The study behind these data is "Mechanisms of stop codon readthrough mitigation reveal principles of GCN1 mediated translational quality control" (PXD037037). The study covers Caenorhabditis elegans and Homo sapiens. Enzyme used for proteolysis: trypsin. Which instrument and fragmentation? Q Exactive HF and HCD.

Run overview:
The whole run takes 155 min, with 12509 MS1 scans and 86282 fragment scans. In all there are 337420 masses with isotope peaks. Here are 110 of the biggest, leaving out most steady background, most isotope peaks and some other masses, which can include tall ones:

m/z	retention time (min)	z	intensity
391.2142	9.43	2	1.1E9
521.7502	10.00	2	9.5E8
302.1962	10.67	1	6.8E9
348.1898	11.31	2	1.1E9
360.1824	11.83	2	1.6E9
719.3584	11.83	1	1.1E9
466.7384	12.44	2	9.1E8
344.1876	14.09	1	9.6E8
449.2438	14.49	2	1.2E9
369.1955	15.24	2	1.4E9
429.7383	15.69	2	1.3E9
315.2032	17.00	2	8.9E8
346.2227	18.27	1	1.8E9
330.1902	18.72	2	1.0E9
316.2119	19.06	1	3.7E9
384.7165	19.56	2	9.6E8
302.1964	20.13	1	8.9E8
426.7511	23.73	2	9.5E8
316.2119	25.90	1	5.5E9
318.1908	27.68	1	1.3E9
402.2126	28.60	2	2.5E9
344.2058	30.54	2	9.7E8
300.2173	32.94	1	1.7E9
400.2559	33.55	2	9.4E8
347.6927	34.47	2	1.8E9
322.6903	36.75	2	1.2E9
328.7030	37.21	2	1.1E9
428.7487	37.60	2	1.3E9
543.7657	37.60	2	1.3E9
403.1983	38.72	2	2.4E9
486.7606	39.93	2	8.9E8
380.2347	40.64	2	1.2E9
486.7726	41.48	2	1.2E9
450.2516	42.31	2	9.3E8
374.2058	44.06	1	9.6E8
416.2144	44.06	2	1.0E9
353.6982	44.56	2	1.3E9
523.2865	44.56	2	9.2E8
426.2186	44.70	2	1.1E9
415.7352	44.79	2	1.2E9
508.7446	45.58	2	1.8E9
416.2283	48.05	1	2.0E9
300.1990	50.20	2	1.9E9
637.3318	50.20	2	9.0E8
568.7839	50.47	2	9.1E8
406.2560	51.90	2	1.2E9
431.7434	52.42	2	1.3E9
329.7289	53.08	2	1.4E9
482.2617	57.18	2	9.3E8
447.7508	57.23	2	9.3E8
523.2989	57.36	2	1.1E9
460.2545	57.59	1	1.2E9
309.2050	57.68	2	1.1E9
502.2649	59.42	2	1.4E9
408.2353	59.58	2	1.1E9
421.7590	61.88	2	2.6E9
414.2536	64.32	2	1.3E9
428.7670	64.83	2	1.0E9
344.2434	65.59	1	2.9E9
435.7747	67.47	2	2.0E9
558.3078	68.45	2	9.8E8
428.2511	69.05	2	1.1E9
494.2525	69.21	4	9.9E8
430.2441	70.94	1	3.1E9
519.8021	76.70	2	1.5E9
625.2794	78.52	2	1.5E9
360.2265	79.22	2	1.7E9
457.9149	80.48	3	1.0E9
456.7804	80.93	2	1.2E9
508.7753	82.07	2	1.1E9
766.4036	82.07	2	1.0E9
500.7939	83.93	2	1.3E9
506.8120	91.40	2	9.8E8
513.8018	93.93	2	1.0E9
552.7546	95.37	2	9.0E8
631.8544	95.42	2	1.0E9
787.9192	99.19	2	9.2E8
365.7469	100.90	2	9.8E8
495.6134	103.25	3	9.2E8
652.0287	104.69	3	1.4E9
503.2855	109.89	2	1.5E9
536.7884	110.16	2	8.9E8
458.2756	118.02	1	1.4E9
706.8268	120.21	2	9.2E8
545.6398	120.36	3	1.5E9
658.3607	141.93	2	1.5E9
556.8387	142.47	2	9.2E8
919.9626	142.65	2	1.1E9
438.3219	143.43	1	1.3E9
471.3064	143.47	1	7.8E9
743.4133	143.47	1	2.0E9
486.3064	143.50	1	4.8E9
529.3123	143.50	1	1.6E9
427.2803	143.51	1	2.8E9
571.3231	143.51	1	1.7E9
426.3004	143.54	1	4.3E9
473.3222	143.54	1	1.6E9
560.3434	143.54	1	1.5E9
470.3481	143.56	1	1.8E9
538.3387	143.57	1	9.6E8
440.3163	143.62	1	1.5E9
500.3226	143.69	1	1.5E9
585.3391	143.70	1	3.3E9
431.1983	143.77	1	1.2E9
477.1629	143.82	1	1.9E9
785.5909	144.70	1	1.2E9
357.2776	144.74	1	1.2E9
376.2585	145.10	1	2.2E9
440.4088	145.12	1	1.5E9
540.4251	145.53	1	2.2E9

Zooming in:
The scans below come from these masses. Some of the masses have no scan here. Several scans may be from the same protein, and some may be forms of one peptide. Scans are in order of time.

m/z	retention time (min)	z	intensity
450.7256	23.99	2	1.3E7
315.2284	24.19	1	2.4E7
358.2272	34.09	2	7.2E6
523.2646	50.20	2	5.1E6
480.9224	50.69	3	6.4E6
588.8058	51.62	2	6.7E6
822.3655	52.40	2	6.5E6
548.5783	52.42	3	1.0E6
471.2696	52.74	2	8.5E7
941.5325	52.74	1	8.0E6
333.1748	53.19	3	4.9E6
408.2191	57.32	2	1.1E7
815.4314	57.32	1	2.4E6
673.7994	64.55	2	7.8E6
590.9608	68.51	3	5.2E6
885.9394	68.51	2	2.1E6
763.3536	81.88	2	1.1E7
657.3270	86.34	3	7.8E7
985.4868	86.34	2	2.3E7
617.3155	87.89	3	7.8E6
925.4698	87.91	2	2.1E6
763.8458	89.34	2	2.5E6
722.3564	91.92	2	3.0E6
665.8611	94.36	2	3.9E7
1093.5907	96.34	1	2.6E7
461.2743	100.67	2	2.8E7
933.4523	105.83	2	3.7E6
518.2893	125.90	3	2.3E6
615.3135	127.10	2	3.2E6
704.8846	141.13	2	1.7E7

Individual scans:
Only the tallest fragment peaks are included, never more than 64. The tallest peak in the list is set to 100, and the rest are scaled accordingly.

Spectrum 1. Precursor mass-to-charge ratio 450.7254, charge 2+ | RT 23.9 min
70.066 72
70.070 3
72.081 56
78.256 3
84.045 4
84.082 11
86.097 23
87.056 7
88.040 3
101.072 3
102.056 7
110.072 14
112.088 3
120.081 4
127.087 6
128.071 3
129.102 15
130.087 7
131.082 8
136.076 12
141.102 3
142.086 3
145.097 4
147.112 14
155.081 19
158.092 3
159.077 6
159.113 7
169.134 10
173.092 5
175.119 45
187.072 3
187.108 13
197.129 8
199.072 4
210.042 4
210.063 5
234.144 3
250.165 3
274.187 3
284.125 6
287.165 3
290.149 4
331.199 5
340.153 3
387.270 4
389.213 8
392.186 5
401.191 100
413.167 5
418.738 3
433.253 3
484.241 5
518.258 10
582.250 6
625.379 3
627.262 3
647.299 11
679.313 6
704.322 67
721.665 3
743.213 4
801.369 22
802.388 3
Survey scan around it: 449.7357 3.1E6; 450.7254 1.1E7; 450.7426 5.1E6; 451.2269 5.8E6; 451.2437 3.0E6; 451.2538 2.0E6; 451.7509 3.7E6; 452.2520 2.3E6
Shortlist:
  VPGEEVDR 99%
Protein: carnitine O-palmitoyltransferase (cpt-1, Q9U2F2)
Explained peaks: 401.191 (y(7) 2+) | 70.066 (imm P) | 704.322 (y(6)) | 72.081 (imm V) | 175.119 (y(1)) | 801.369 (y(7)) | 155.081 (internal PG) | 647.299 (y(5)) | 518.258 (y(4)) | 169.134 (a(2)) | 389.213 (y(3)) | 197.129 (b(2)) | 102.056 (imm E) | 127.087 (internal PG-CO) | 284.125 (internal PGE) | 159.077 (internal GE-CO) | 413.167 (internal PGEE) | 392.186 (y(7)-H2O 2+) | 290.149 (y(2)) | 84.045 (imm E-H2O) | 158.092 (y(1)-NH3) | 112.088 (imm R-NH3) | 88.040 (imm D) | 627.262 (internal PGEEVD) | 187.072 (internal GE)

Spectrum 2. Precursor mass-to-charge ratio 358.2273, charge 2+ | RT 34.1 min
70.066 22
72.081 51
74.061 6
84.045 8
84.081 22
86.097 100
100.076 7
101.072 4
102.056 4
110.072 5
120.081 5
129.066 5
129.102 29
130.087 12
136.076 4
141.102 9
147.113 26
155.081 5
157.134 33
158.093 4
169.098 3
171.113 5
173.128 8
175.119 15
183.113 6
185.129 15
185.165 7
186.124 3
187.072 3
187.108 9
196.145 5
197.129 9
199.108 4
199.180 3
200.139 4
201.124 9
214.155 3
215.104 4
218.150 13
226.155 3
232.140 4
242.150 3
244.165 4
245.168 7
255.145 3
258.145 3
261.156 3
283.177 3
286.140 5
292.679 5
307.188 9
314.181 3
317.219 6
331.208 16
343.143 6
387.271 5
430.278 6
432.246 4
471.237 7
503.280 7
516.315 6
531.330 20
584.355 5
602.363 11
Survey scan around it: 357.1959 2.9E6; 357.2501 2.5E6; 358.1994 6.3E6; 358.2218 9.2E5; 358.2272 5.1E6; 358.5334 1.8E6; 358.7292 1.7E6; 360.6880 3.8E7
Shortlist:
  LATVVGR 99%
Protein: 2,3-bisphosphoglycerate-independent phosphoglycerate mutase (ipgm-1, G5EFZ1)
Explained peaks: 86.097 (imm L/I) | 72.081 (imm V) | 157.134 (a(2)) | 531.330 (y(5)) | 331.208 (y(3)) | 185.129 (b(2)) | 175.119 (y(1)) | 602.363 (y(6)) | 201.124 (internal TV) | 173.128 (internal TV-CO) | 430.278 (y(4)) | 74.061 (imm T) | 183.113 (internal TV-H2O) | 292.679 (y(6)-H2O 2+) | 584.355 (y(6)-H2O) | 158.093 (y(1)-NH3) | 232.140 (y(2)) | 314.181 (y(3)-NH3)

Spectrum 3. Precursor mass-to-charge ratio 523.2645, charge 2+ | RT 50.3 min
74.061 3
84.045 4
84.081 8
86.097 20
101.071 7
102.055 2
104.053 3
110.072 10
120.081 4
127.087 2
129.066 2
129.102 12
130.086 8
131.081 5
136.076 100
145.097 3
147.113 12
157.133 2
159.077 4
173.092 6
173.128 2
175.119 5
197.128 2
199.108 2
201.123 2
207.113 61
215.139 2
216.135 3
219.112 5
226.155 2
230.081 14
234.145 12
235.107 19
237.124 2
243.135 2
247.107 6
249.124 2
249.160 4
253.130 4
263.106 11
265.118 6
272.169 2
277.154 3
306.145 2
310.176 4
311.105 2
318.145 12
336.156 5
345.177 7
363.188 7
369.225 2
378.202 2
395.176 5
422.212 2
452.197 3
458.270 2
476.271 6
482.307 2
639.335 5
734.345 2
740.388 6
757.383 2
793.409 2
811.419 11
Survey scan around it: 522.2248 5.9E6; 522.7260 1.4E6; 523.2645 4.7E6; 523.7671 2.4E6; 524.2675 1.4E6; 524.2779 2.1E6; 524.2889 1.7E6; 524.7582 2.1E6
Shortlist:
  AYATYIESK 99%
Protein: Transcellular chaperone signaling (X)cross tissue (txt-17, Q19616)
Explained peaks: 136.076 (imm Y) | 207.113 (a(2)) | 86.097 (imm L/I) | 235.107 (b(2)) | 147.113 (y(1)) | 129.102 (y(1)-H2O) | 318.145 (internal YAT-H2O) | 234.145 (y(2)) | 811.419 (y(7)) | 130.086 (y(1)-NH3) | 84.081 (imm K-NH3) | 363.188 (y(3)) | 345.177 (y(3)-H2O) | 173.092 (internal AT) | 476.271 (y(4)) | 740.388 (y(6)) | 265.118 (internal TY) | 247.107 (internal TY-H2O) | 336.156 (internal YAT) | 639.335 (y(5)) | 84.045 (imm E-H2O) | 249.160 (internal YI-CO) | 277.154 (internal YI) | 145.097 (internal AT-CO) | 74.061 (imm T) | 216.135 (y(2)-H2O) | 793.409 (y(7)-H2O) | 378.202 (internal TYI) | 102.055 (imm E) | 243.135 (internal IE) | 237.124 (internal TY-CO) | 306.145 (b(3)) | 215.139 (internal IE-CO)

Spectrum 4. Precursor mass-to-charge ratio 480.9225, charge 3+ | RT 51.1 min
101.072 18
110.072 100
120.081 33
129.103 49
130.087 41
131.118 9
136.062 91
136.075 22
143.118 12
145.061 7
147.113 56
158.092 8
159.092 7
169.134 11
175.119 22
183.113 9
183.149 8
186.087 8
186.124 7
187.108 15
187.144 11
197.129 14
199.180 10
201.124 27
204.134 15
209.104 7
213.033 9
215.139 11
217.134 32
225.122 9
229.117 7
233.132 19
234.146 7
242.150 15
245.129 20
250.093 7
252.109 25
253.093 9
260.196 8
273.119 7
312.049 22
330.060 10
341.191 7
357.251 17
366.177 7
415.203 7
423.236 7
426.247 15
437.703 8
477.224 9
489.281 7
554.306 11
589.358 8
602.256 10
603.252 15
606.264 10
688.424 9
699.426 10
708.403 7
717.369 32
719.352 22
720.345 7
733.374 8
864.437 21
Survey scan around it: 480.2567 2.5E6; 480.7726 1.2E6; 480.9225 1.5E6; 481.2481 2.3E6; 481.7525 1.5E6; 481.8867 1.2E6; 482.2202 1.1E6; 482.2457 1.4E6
Shortlist:
  LDHWAHNLLHGK 99%
Protein: carnitine O-palmitoyltransferase (cpt-1, Q9U2F2)
Explained peaks: 110.072 (imm H) | 147.113 (y(1)) | 129.103 (y(1)-H2O) | 130.087 (y(1)-NH3) | 201.124 (a(2)) | 187.108 (y(2)-NH3) | 204.134 (y(2)) | 437.703 (b(7) 2+) | 341.191 (y(3)) | 229.117 (b(2)) | 159.092 (imm W) | 186.124 (y(2)-H2O) | 366.177 (b(3))

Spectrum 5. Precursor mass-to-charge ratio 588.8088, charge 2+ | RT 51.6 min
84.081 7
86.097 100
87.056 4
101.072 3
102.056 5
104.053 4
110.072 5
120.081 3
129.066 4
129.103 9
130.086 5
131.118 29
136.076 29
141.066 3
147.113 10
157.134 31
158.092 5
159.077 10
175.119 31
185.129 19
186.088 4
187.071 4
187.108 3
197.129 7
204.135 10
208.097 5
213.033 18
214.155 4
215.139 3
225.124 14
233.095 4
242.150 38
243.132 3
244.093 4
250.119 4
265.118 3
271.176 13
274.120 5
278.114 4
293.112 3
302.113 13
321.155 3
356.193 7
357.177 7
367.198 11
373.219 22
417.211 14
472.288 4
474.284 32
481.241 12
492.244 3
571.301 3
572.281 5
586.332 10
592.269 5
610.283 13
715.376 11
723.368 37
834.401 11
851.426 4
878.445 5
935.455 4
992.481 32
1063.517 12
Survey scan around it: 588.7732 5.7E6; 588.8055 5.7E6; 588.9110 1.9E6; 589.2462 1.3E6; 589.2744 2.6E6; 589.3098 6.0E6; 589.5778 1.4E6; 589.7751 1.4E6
Shortlist:
  LAGGYENVPTR 90%
Protein: Multifunctional procollagen lysine hydroxylase and glycosyltransferase (let-268, Q20679)
Explained peaks: 86.097 (imm L/I) | 242.150 (b(3)) | 992.481 (y(9)) | 157.134 (a(2)) | 175.119 (y(1)) | 136.076 (imm Y) | 373.219 (y(3)) | 185.129 (b(2)) | 1063.517 (y(10)) | 715.376 (y(6)) | 586.332 (y(5)) | 356.193 (y(3)-NH3) | 197.129 (internal VP) | 158.092 (y(1)-NH3) | 102.056 (imm E) | 878.445 (y(7)) | 186.088 (internal AGG) | 472.288 (y(4)) | 935.455 (y(8)) | 87.056 (imm N) | 278.114 (internal GGY) | 129.066 (internal AG) | 214.155 (a(3)) | 244.093 (internal EN) | 265.118 (internal YE-CO) | 293.112 (internal YE) | 101.072 (internal AG-CO)

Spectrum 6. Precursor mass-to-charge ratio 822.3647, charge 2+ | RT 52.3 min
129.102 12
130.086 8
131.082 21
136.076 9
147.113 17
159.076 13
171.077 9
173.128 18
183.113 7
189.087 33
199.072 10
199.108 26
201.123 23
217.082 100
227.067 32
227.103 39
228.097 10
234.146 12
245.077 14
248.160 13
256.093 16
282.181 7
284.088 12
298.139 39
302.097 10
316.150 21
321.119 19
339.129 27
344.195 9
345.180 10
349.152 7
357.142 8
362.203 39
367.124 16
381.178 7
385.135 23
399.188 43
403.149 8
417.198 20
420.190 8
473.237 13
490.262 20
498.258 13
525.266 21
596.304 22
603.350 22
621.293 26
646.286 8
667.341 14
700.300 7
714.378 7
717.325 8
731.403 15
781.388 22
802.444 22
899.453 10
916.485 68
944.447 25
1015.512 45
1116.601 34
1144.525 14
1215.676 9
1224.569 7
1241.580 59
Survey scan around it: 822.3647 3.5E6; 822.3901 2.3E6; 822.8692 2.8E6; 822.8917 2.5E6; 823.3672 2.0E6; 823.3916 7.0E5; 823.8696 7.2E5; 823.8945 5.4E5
Shortlist:
  EDGTPEAYNAAYNTK 99%
Protein: Multifunctional procollagen lysine hydroxylase and glycosyltransferase (let-268, Q20679)
Explained peaks: 217.082 (a(2)) | 1241.580 (y(11)) | 399.188 (internal TPEA) | 362.203 (y(3)) | 298.139 (internal PEA) | 227.067 (b(2)-H2O) | 621.293 (y(11) 2+) | 944.447 (y(8)) | 385.135 (b(4)-H2O) | 596.304 (y(5)) | 781.388 (y(7)) | 525.266 (y(4)) | 147.113 (y(1)) | 667.341 (y(6)) | 1144.525 (y(10)) | 245.077 (b(2)) | 248.160 (y(2)) | 284.088 (b(3)-H2O) | 129.102 (y(1)-H2O) | 345.180 (y(3)-NH3) | 302.097 (b(3)) | 136.076 (imm Y) | 344.195 (y(3)-H2O) | 646.286 (internal PEAYNA) | 130.086 (y(1)-NH3) | 403.149 (b(4)) | 420.190 (internal AYNA) | 349.152 (internal AYN)

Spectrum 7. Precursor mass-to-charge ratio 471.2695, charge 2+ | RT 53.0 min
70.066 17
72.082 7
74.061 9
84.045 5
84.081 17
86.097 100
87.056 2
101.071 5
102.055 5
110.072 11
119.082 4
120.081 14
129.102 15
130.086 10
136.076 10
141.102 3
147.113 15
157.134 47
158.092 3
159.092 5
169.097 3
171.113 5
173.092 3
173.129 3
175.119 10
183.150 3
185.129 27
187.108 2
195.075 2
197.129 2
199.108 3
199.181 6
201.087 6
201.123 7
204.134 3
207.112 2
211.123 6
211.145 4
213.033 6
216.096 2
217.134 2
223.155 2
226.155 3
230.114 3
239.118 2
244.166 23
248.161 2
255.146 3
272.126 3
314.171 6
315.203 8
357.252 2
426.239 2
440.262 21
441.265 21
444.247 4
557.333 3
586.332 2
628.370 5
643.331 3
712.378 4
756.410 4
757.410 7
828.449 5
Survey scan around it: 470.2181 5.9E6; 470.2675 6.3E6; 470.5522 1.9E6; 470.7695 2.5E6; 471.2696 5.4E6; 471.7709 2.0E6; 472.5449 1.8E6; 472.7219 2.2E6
Shortlist:
  LAEAIEAPK 99%
Protein: carnitine O-palmitoyltransferase (cpt-1, Q9U2F2)
Explained peaks: 86.097 (imm L/I) | 157.134 (a(2)) | 185.129 (b(2)) | 244.166 (y(2)) | 84.081 (imm K-NH3) | 70.066 (imm P) | 147.113 (y(1)) | 129.102 (y(1)-H2O) | 130.086 (y(1)-NH3) | 315.203 (y(3)) | 757.410 (y(7)) | 201.087 (internal AE) | 314.171 (b(3)) | 828.449 (y(8)) | 102.055 (imm E) | 84.045 (imm E-H2O) | 628.370 (y(6)) | 444.247 (y(4)) | 141.102 (internal AP-CO) | 226.155 (y(2)-H2O) | 272.126 (internal AEA) | 173.092 (internal AE-CO) | 557.333 (y(5)) | 169.097 (internal AP) | 426.239 (y(4)-H2O)

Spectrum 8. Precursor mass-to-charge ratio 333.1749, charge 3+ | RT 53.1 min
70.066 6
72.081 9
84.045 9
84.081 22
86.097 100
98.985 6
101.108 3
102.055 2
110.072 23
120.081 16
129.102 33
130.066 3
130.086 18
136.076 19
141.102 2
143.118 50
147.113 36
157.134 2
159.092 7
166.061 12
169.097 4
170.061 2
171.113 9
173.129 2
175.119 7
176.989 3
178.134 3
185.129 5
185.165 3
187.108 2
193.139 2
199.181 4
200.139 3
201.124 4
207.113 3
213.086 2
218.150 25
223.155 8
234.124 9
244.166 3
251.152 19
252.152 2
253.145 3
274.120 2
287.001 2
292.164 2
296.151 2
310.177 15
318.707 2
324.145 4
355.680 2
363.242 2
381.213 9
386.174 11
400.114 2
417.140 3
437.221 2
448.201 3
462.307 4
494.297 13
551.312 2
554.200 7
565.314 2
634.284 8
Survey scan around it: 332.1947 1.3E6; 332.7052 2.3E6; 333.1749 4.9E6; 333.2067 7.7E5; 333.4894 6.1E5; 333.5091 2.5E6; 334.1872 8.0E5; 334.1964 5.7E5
Shortlist:
  LLHWDDAK 98%
Protein: carnitine O-palmitoyltransferase (cpt-1, Q9U2F2)
Explained peaks: 86.097 (imm L/I) | 147.113 (y(1)) | 129.102 (y(1)-H2O) | 218.150 (y(2)) | 110.072 (imm H) | 84.081 (imm K-NH3) | 130.086 (y(1)-NH3) | 386.174 (y(6) 2+) | 634.284 (y(5)) | 159.092 (imm W) | 554.200 (internal HWDD) | 201.124 (y(2)-NH3) | 199.181 (a(2)) | 448.201 (y(4)) | 101.108 (imm K) | 417.140 (internal WDD) | 200.139 (y(2)-H2O)

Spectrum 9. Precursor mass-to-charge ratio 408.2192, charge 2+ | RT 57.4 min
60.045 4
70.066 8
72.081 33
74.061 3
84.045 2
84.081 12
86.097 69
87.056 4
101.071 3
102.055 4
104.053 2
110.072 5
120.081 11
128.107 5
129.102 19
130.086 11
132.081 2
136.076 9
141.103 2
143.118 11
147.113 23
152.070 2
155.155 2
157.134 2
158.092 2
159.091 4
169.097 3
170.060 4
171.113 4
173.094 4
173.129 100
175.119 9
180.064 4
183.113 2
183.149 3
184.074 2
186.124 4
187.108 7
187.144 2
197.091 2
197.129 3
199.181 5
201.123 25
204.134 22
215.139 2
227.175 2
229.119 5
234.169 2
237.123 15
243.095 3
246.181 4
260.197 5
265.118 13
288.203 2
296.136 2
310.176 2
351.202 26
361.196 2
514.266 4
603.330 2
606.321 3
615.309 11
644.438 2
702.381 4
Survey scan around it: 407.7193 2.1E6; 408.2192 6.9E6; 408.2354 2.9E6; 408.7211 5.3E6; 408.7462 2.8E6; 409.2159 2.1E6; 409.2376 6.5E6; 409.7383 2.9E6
Shortlist:
  LSTYFGK 98%
Protein: Cilia- and flagella-associated protein 161 (CFAP161, Q6P656, Homo sapiens) (or a close relative)
Explained peaks: 173.129 (a(2)) | 86.097 (imm L/I) | 351.202 (y(3)) | 201.123 (b(2)) | 147.113 (y(1)) | 204.134 (y(2)) | 129.102 (y(1)-H2O) | 237.123 (internal TY-CO) | 265.118 (internal TY) | 84.081 (imm K-NH3) | 130.086 (y(1)-NH3) | 615.309 (y(5)) | 120.081 (imm F) | 136.076 (imm Y) | 187.108 (y(2)-NH3) | 186.124 (y(2)-H2O) | 60.045 (imm S) | 514.266 (y(4)) | 74.061 (imm T) | 183.113 (b(2)-H2O)

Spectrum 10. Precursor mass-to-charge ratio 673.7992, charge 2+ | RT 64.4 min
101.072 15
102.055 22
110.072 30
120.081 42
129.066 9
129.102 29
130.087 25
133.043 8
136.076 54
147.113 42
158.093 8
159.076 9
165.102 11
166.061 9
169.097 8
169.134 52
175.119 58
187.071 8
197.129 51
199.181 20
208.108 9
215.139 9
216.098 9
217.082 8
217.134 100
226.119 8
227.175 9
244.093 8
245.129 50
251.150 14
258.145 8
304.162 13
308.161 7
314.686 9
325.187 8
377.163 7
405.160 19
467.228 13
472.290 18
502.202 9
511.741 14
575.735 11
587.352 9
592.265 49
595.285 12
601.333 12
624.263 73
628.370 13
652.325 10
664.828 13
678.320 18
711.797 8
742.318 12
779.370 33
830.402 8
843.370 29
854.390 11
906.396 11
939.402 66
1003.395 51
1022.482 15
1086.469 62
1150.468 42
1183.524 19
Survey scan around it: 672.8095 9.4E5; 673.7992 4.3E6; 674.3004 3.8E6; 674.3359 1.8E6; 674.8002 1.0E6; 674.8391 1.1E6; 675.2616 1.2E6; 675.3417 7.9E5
Shortlist:
  VPFC[Carbamidomethyl]TM[Oxidation]QYER 99%
Protein: carnitine O-palmitoyltransferase (cpt-1, Q9U2F2)
Explained peaks: 624.263 (y(9) 2+) | 939.402 (y(7)-CH4SO) | 1086.469 (y(8)-CH4SO) | 175.119 (y(1)) | 136.076 (imm Y) | 169.134 (a(2)) | 197.129 (b(2)) | 1003.395 (y(7)) | 592.265 (y(9)-CH4SO 2+) | 120.081 (imm F) | 1150.468 (y(8)) | 779.370 (y(6)-CH4SO) | 843.370 (y(6)) | 102.055 (imm E) | 405.160 (internal PFC[Carbamidomethyl]) | 1183.524 (y(9)-CH4SO) | 678.320 (y(5)-CH4SO) | 101.072 (imm Q) | 304.162 (y(2)) | 467.228 (y(3)) | 595.285 (y(4)) | 742.318 (y(5)) | 575.735 (y(8) 2+) | 502.202 (y(7) 2+) | 133.043 (imm C(cam)) | 158.093 (y(1)-NH3)

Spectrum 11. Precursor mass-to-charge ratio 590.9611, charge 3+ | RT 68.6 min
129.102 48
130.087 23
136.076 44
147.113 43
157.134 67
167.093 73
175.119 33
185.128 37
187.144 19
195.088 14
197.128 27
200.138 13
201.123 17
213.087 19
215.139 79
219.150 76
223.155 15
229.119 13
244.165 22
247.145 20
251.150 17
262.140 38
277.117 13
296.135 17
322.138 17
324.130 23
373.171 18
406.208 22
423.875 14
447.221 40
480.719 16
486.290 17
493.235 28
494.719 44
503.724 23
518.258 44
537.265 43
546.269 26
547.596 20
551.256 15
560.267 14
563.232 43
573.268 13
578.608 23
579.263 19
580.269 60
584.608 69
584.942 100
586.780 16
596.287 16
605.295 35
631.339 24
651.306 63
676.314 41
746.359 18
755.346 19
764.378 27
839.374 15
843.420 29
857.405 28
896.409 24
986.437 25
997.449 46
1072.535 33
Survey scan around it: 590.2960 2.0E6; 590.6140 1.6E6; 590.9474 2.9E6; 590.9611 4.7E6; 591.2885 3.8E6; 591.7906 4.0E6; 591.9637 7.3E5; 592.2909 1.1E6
Shortlist:
  VFESVHGTAPDIAGQDK 99%
Protein: Probable isocitrate dehydrogenase [NAD] subunit alpha, mitochondrial (idha-1, Q93714)
Explained peaks: 219.150 (a(2)) | 129.102 (y(1)-H2O) | 518.258 (y(5)) | 147.113 (y(1)) | 447.221 (y(4)) | 262.140 (y(2)) | 605.295 (y(12) 2+) | 1072.535 (y(11)) | 843.420 (y(8)) | 857.405 (b(8)) | 631.339 (y(6)) | 130.087 (y(1)-NH3) | 247.145 (b(2)) | 373.171 (y(3)-NH3) | 746.359 (y(7)) | 296.135 (internal HGT) | 596.287 (y(12)-H2O 2+)

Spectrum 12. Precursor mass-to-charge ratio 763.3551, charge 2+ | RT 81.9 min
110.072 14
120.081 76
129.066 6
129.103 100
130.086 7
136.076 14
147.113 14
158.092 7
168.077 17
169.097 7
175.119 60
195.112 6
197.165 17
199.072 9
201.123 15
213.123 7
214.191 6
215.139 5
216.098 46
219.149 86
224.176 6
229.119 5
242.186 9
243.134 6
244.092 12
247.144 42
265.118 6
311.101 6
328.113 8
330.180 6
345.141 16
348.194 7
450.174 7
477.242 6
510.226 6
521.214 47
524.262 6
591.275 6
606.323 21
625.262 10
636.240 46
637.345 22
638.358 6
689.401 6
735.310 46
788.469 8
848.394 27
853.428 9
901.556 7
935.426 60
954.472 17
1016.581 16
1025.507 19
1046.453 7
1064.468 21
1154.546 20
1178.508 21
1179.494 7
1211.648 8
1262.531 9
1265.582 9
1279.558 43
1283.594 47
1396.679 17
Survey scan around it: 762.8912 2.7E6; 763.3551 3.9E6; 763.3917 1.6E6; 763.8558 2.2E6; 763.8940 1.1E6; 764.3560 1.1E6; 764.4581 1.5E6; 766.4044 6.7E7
Shortlist:
  FVTNESLVDAC[Carbamidomethyl]DR 99%
Protein: 2,3-bisphosphoglycerate-independent phosphoglycerate mutase (ipgm-1, G5EFZ1)
Explained peaks: 219.149 (a(2)) | 120.081 (imm F) | 175.119 (y(1)) | 935.426 (y(8)) | 521.214 (y(4)) | 216.098 (internal TN) | 636.240 (y(5)) | 735.310 (y(6)) | 1279.558 (y(11)) | 247.144 (b(2)) | 848.394 (y(7)) | 1178.508 (y(10)) | 1064.468 (y(9)) | 345.141 (internal TNE) | 201.123 (internal VT) | 244.092 (internal NE) | 1262.531 (y(11)-NH3) | 158.092 (y(1)-NH3) | 450.174 (y(3)) | 1046.453 (y(9)-H2O) | 348.194 (b(3)) | 330.180 (b(3)-H2O) | 591.275 (b(5))

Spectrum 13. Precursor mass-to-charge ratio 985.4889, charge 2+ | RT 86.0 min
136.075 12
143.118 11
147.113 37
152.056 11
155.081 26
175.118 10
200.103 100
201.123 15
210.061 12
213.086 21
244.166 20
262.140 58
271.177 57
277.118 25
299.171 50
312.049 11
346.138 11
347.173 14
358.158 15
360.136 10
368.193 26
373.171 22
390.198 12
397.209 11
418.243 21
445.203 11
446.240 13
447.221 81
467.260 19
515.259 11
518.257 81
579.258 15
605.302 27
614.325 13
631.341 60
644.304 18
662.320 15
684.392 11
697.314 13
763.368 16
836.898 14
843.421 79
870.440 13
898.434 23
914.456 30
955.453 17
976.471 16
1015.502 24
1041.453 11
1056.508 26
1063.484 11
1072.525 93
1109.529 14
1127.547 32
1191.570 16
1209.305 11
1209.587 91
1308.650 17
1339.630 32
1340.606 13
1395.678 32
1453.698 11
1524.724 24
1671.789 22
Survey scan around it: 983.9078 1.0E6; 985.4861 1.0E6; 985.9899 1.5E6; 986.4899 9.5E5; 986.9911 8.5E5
Compared with scan 11, this peptide measures about 199.10 Da heavier. Recurring here: scan 11's y(1), y(2), y(4), y(5), y(6), y(8), y(11) and y(12) 2+. Shifted by that mass: that scan's b(2) to 446.240 (b(5) here), b(8) to 1056.508 (b(11) here).
Shortlist:
  GAAVFESVHGTAPDIAGQDK 99%
Protein: Probable isocitrate dehydrogenase [NAD] subunit alpha, mitochondrial (idha-1, Q93714)
Explained peaks: 200.103 (b(3)) | 1072.525 (y(11)) | 1209.587 (y(12)) | 518.257 (y(5)) | 447.221 (y(4)) | 843.421 (y(8)) | 631.341 (y(6)) | 262.140 (y(2)) | 271.177 (a(4)) | 299.171 (b(4)) | 147.113 (y(1)) | 1395.678 (y(14)) | 1339.630 (b(14)) | 1127.547 (b(12)) | 914.456 (y(9)) | 605.302 (y(12) 2+) | 1056.508 (b(11)) | 277.118 (internal FE) | 1524.724 (y(15)) | 1015.502 (y(10)) | 898.434 (b(9)) | 1671.789 (y(16)) | 373.171 (y(3)-NH3) | 213.086 (internal PD) | 418.243 (a(5)) | 644.304 (b(7)-H2O) | 955.453 (b(10)) | 1308.650 (y(13)) | 1191.570 (y(12)-H2O) | 976.471 (parent-H2O 2+) | 662.320 (b(7)) | 1109.529 (b(12)-H2O) | 446.240 (b(5)) | 390.198 (y(3)) | 397.209 (internal APDI)

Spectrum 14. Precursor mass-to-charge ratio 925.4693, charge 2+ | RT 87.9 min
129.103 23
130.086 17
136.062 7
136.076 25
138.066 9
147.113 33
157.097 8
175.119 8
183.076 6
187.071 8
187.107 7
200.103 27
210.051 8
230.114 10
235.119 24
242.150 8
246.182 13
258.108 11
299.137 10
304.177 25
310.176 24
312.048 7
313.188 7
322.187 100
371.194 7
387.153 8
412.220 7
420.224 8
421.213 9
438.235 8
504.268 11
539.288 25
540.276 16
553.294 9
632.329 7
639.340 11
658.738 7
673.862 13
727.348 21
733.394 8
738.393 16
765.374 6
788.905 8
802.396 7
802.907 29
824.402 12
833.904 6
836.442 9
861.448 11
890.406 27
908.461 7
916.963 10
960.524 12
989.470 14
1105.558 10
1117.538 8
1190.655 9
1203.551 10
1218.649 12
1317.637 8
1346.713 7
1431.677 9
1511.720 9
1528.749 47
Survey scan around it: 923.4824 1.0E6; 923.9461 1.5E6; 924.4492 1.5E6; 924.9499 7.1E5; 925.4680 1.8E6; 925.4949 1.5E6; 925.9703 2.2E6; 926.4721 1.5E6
Shortlist:
  LAHPSNLQVYGMTQYK 99%
Protein: 2,3-bisphosphoglycerate-independent phosphoglycerate mutase (ipgm-1, G5EFZ1)
Explained peaks: 322.187 (b(3)) | 1528.749 (y(13)) | 147.113 (y(1)) | 890.406 (y(7)) | 136.076 (imm Y) | 539.288 (y(4)) | 304.177 (b(3)-H2O) | 310.176 (y(2)) | 235.119 (internal HP) | 129.103 (y(1)-H2O) | 727.348 (y(6)) | 130.086 (y(1)-NH3) | 540.276 (internal PSNLQ) | 989.470 (y(8)) | 960.524 (b(9)) | 824.402 (y(14)-H2O 2+) | 861.448 (b(8)) | 230.114 (internal TQ) | 299.137 (internal PSN) | 916.963 (parent-NH3 2+) | 421.213 (y(3)-NH3) | 1431.677 (y(12)) | 553.294 (b(10)-H2O 2+) | 1511.720 (y(13)-NH3) | 1117.538 (y(9)) | 242.150 (internal LQ) | 438.235 (y(3)) | 733.394 (b(7)) | 420.224 (y(3)-H2O) | 412.220 (internal PSNL)

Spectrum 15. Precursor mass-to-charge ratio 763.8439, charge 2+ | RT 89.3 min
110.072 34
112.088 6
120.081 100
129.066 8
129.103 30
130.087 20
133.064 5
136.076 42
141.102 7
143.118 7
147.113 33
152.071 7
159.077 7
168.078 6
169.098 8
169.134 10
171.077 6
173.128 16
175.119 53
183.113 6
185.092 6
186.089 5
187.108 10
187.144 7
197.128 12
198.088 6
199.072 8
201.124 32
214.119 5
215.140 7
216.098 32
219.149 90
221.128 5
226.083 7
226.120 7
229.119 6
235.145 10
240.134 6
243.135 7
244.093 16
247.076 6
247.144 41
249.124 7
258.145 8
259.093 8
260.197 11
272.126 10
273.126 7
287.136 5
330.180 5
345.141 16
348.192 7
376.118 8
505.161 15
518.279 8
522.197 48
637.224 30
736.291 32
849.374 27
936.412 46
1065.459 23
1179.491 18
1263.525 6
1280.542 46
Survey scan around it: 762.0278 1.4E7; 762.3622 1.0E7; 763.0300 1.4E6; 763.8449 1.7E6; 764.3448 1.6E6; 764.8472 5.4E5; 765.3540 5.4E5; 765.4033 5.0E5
Shortlist: unidentified

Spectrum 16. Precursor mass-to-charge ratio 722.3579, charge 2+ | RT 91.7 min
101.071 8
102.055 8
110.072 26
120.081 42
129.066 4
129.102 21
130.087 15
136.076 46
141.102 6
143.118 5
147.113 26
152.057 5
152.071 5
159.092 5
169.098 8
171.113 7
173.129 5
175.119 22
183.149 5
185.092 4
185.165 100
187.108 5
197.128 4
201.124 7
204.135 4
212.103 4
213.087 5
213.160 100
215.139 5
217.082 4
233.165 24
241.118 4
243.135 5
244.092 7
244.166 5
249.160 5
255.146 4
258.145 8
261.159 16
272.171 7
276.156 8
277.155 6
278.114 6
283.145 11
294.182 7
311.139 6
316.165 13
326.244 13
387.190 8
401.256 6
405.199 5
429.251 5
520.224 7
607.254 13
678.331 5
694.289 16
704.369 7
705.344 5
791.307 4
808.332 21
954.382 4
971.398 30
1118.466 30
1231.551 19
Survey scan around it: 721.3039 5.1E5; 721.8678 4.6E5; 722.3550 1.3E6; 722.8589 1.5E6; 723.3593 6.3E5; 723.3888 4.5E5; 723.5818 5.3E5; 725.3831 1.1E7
Shortlist:
  IVIFYNSSDEEK 99%
Protein: Thioredoxin reductase 1 (trxr-1, Q17745)
Explained peaks: 213.160 (b(2)) | 185.165 (a(2)) | 136.076 (imm Y) | 120.081 (imm F) | 971.398 (y(8)) | 1118.466 (y(9)) | 147.113 (y(1)) | 233.165 (internal IF-CO) | 129.102 (y(1)-H2O) | 808.332 (y(7)) | 1231.551 (y(10)) | 261.159 (internal IF) | 694.289 (y(6)) | 130.087 (y(1)-NH3) | 607.254 (y(5)) | 326.244 (b(3)) | 283.145 (internal FY-CO) | 258.145 (y(2)-H2O) | 387.190 (y(3)-H2O) | 276.156 (y(2)) | 102.055 (imm E) | 520.224 (y(4)) | 278.114 (internal YN) | 311.139 (internal FY) | 405.199 (y(3)) | 791.307 (y(7)-NH3)

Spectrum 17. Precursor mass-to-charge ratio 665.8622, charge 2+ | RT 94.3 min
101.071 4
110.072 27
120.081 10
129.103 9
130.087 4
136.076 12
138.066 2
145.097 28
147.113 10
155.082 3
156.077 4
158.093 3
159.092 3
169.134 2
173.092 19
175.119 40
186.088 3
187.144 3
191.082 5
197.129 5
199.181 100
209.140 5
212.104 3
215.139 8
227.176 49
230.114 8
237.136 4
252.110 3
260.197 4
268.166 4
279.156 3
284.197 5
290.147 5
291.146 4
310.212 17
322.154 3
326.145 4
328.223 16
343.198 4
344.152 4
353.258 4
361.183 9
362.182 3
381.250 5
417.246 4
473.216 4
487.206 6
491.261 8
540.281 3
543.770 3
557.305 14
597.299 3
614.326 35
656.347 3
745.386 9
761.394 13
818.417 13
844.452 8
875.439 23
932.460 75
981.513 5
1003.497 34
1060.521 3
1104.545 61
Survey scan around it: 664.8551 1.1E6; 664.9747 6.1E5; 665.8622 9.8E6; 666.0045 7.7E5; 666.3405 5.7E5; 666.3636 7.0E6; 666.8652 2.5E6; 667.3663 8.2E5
Shortlist:
  LITAGGGFGPVADR 99%
Protein: carnitine O-palmitoyltransferase (cpt-1, Q9U2F2)
Explained peaks: 199.181 (a(2)) | 932.460 (y(10)) | 1104.545 (y(12)) | 227.176 (b(2)) | 175.119 (y(1)) | 614.326 (y(6)) | 1003.497 (y(11)) | 145.097 (internal TA-CO) | 875.439 (y(9)) | 173.092 (internal TA) | 310.212 (b(3)-H2O) | 328.223 (b(3)) | 557.305 (y(5)) | 818.417 (y(8)) | 761.394 (y(7)) | 120.081 (imm F) | 361.183 (y(3)) | 230.114 (internal TAG) | 215.139 (internal IT) | 290.147 (y(2)) | 381.250 (b(4)-H2O) | 197.129 (internal PV) | 343.198 (internal ITAG) | 268.166 (internal PVA) | 543.770 (y(12)-H2O 2+) | 186.088 (internal AGG) | 597.299 (y(6)-NH3) | 187.144 (internal IT-CO) | 540.281 (y(5)-NH3) | 155.082 (internal GP) | 212.104 (internal TAG-H2O) | 158.093 (y(1)-NH3) | 169.134 (internal PV-CO)

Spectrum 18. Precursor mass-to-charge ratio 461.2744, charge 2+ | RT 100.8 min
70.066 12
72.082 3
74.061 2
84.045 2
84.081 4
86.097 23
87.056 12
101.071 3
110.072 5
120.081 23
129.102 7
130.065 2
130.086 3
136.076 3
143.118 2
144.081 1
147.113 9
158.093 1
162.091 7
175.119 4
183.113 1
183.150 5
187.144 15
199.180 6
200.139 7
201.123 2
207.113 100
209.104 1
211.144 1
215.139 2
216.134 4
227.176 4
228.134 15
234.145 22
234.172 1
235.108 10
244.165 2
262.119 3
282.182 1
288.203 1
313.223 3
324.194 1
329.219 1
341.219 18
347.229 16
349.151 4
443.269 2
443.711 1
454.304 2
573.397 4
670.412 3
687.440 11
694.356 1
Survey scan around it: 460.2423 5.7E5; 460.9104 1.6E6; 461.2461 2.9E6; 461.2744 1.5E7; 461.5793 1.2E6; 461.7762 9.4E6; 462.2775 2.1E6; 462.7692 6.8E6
Shortlist:
  SFNLIISK 99%
Protein: carnitine O-palmitoyltransferase (cpt-1, Q9U2F2)
Explained peaks: 207.113 (a(2)) | 86.097 (imm L/I) | 120.081 (imm F) | 234.145 (y(2)) | 341.219 (internal NLI) | 347.229 (y(3)) | 228.134 (internal NL) | 87.056 (imm N) | 687.440 (y(6)) | 235.108 (b(2)) | 147.113 (y(1)) | 200.139 (internal NL-CO) | 129.102 (y(1)-H2O) | 199.180 (internal LI-CO) | 573.397 (y(5)) | 227.176 (internal LI) | 349.151 (b(3)) | 84.081 (imm K-NH3) | 216.134 (y(2)-H2O) | 130.086 (y(1)-NH3) | 262.119 (internal FN) | 670.412 (y(6)-NH3) | 201.123 (internal IS) | 454.304 (internal NLII) | 329.219 (y(3)-H2O) | 183.113 (internal IS-H2O)

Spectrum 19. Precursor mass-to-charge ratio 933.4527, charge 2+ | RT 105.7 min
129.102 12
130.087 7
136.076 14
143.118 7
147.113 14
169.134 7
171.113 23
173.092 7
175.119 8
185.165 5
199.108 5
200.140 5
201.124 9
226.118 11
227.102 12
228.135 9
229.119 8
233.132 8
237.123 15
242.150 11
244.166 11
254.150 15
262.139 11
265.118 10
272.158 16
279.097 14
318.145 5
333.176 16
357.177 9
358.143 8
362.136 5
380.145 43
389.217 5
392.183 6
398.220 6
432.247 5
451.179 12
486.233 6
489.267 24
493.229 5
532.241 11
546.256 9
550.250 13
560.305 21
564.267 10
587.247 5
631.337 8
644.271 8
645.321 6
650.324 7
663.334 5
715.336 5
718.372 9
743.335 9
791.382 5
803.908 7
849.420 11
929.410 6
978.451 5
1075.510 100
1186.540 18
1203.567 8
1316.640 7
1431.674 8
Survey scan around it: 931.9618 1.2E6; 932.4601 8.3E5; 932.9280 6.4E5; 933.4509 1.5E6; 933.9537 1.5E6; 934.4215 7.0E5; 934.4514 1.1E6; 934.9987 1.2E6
Shortlist:
  VATYDLQPEMSAAGVADK 99%
Protein: 2,3-bisphosphoglycerate-independent phosphoglycerate mutase (ipgm-1, G5EFZ1)
Explained peaks: 1075.510 (y(11)) | 380.145 (internal TYD) | 489.267 (y(5)) | 171.113 (b(2)) | 560.305 (y(6)) | 1186.540 (y(12)-NH3) | 272.158 (b(3)) | 333.176 (y(3)) | 237.123 (internal TY-CO) | 254.150 (b(3)-H2O) | 147.113 (y(1)) | 136.076 (imm Y) | 279.097 (internal YD) | 550.250 (b(5)) | 129.102 (y(1)-H2O) | 451.179 (internal ATYD) | 227.102 (internal PE) | 226.118 (internal QP) | 532.241 (b(5)-H2O) | 849.420 (y(9)) | 244.166 (a(3)) | 242.150 (internal LQ) | 262.139 (y(2)) | 265.118 (internal TY) | 228.135 (internal AGV) | 201.124 (internal DL-CO) | 357.177 (internal DLQ) | 718.372 (y(8)) | 1203.567 (y(12)) | 229.119 (internal DL) | 358.143 (internal PEM) | 1431.674 (y(14)) | 631.337 (y(7)) | 173.092 (internal AT) | 143.118 (a(2)) | 130.087 (y(1)-NH3) | 650.324 (y(13)-NH3 2+) | 1316.640 (y(13)) | 392.183 (internal YDL) | 645.321 (b(6)-H2O) | 362.136 (internal TYD-H2O) | 587.247 (internal PEMSAA) | 199.108 (internal PE-CO) | 493.229 (internal TYDL) | 791.382 (b(7)) | 663.334 (b(6)) | 432.247 (y(4)) | 978.451 (y(10))

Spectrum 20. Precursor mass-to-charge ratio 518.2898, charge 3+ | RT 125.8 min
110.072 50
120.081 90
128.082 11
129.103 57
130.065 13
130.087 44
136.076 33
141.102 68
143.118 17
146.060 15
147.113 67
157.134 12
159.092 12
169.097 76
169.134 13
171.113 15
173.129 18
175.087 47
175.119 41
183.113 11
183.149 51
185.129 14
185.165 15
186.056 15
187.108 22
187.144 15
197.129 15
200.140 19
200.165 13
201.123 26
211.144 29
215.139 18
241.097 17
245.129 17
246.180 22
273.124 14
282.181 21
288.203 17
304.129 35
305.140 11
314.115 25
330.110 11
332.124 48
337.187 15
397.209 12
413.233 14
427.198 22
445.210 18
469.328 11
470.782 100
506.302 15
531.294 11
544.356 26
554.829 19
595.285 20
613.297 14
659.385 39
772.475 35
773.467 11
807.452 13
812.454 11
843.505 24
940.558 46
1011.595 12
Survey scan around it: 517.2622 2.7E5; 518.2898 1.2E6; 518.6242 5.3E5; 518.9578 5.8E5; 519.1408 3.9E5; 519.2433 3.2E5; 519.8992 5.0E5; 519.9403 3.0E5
Shortlist:
  W[Oxidation]EIPAPALDQIRK 75%
Protein: carnitine O-palmitoyltransferase (cpt-1, Q9U2F2), if the peptide is right
Explained peaks: 470.782 (y(8) 2+) | 169.097 (internal PA) | 141.102 (internal PA-CO) | 147.113 (y(1)) | 129.103 (y(1)-H2O) | 183.149 (internal IP-CO) | 332.124 (b(2)) | 175.087 (a(1)) | 940.558 (y(8)) | 130.087 (y(1)-NH3) | 659.385 (y(5)) | 772.475 (y(6)) | 304.129 (a(2)) | 211.144 (internal IP) | 544.356 (y(4)) | 314.115 (b(2)-H2O) | 843.505 (y(7)) | 427.198 (b(3)-H2O) | 282.181 (internal IPA) | 595.285 (b(5)-H2O) | 200.140 (y(3)-NH3 2+) | 554.829 (y(10) 2+) | 445.210 (b(3)) | 337.187 (internal PAPA) | 506.302 (y(9) 2+) | 185.129 (internal AL) | 613.297 (b(5)) | 1011.595 (y(9)) | 397.209 (internal PALD) | 159.092 (imm W) | 157.134 (internal AL-CO)

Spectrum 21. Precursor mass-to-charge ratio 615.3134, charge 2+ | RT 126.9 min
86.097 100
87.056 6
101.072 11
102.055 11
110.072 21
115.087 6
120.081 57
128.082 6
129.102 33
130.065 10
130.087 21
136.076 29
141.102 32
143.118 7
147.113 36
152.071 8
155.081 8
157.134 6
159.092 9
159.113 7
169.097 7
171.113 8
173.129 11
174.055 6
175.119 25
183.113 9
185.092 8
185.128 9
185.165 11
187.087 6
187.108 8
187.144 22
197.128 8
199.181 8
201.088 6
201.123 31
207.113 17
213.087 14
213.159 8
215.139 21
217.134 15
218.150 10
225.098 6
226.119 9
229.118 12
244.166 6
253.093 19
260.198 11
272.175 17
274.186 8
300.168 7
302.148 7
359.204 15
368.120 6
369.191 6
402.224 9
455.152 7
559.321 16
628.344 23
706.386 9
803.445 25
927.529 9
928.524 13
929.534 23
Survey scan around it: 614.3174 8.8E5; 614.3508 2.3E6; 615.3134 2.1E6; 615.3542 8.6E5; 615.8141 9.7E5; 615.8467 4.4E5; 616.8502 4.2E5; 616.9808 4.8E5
Shortlist:
  [Gln->pyro-Glu]-QEVSPFSISPR 99%
Protein: carnitine O-palmitoyltransferase (cpt-1, Q9U2F2)
Explained peaks: 86.097 (imm L/I) | 120.081 (imm F) | 175.119 (y(1)) | 803.445 (y(7)) | 272.175 (y(2)) | 559.321 (y(5)) | 359.204 (y(3)) | 213.087 (a(2)) | 101.072 (imm Q) | 102.055 (imm E) | 402.224 (y(7) 2+) | 706.386 (y(6))

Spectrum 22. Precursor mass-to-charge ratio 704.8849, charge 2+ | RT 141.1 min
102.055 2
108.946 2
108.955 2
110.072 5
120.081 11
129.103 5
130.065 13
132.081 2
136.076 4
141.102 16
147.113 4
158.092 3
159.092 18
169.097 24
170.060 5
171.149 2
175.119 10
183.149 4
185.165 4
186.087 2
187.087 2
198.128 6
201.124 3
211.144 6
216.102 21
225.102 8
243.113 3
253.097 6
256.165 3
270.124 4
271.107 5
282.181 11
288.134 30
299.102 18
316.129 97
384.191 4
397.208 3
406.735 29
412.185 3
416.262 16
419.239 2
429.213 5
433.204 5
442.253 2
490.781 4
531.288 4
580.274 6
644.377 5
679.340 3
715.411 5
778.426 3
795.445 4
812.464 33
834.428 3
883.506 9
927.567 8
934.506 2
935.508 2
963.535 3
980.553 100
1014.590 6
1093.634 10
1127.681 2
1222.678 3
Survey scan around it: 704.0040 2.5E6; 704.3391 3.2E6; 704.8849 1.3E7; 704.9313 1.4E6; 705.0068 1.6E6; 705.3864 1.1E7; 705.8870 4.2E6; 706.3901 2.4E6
Shortlist:
  WEIPAPALDQIR 99%
Protein: carnitine O-palmitoyltransferase (cpt-1, Q9U2F2)
Explained peaks: 980.553 (y(9)) | 316.129 (b(2)) | 812.464 (y(7)) | 288.134 (a(2)) | 406.735 (y(7) 2+) | 169.097 (internal PA) | 159.092 (imm W) | 141.102 (internal PA-CO) | 416.262 (y(3)) | 282.181 (internal IPA) | 1093.634 (y(10)) | 175.119 (y(1)) | 883.506 (y(8)) | 211.144 (internal IP) | 715.411 (y(6)) | 644.377 (y(5)) | 429.213 (b(3)) | 183.149 (internal IP-CO) | 490.781 (y(9) 2+) | 531.288 (y(4)) | 795.445 (y(7)-NH3) | 963.535 (y(9)-NH3) | 1222.678 (y(11)) | 397.208 (internal PALD) | 158.092 (y(1)-NH3) | 442.253 (y(8) 2+) | 102.055 (imm E)

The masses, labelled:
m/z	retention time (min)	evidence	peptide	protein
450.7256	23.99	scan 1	VPGEEVDR	cpt-1
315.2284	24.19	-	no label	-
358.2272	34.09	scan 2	LATVVGR	ipgm-1
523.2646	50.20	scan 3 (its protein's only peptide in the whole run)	AYATYIESK	txt-17 (rests on one peptide)
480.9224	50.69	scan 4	LDHWAHNLLHGK	cpt-1
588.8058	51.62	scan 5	LAGGYENVPTR	let-268
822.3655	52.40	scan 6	EDGTPEAYNAAYNTK	let-268
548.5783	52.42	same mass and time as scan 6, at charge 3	EDGTPEAYNAAYNTK	let-268
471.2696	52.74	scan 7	LAEAIEAPK	cpt-1
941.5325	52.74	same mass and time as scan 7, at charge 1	LAEAIEAPK	cpt-1
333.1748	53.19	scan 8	LLHWDDAK	cpt-1
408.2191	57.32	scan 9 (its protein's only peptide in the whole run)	LSTYFGK	CFAP161 (or a close relative) (rests on one peptide)
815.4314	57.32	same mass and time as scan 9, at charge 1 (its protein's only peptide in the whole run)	LSTYFGK	CFAP161 (or a close relative) (rests on one peptide)
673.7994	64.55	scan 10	VPFC[Carbamidomethyl]TM[Oxidation]QYER	cpt-1
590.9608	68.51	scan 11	VFESVHGTAPDIAGQDK	idha-1
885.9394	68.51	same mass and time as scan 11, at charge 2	VFESVHGTAPDIAGQDK	idha-1
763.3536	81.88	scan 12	FVTNESLVDAC[Carbamidomethyl]DR	ipgm-1
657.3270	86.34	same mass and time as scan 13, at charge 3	GAAVFESVHGTAPDIAGQDK	idha-1
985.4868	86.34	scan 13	GAAVFESVHGTAPDIAGQDK	idha-1
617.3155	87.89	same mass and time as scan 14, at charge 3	LAHPSNLQVYGMTQYK	ipgm-1
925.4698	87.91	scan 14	LAHPSNLQVYGMTQYK	ipgm-1
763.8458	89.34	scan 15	no label	-
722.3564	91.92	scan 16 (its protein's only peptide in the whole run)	IVIFYNSSDEEK	trxr-1 (rests on one peptide)
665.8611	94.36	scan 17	LITAGGGFGPVADR	cpt-1
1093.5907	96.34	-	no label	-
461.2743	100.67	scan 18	SFNLIISK	cpt-1
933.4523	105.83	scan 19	VATYDLQPEMSAAGVADK	ipgm-1
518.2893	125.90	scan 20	W[Oxidation]EIPAPALDQIRK (uncertain)	cpt-1, if the peptide is right
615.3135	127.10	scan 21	[Gln->pyro-Glu]-QEVSPFSISPR	cpt-1
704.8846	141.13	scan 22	WEIPAPALDQIR	cpt-1

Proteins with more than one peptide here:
- Scans 1, 4, 7, 8, 10, 17, 18, 21 and 22: 9 peptides of carnitine O-palmitoyltransferase (cpt-1, Q9U2F2). These scans cover residues 290-300, 303-312, 319-334, 437-448, 457-464, 520-531, 709-722 and 768-776 of its 779 residues. Scan 20 may belong here too.
- Scans 2, 12, 14 and 19: 4 peptides of 2,3-bisphosphoglycerate-independent phosphoglycerate mutase (ipgm-1, G5EFZ1). These scans cover residues 115-127, 204-210, 307-322 and 388-405 of its 539 residues.
- Scans 5 and 6: 2 peptides of Multifunctional procollagen lysine hydroxylase and glycosyltransferase (let-268, Q20679). These scans cover residues 223-237 and 591-601 of its 730 residues.
- Scans 11 and 13: 2 peptides of Probable isocitrate dehydrogenase [NAD] subunit alpha, mitochondrial (idha-1, Q93714). These scans cover residues 274-293 of its 358 residues.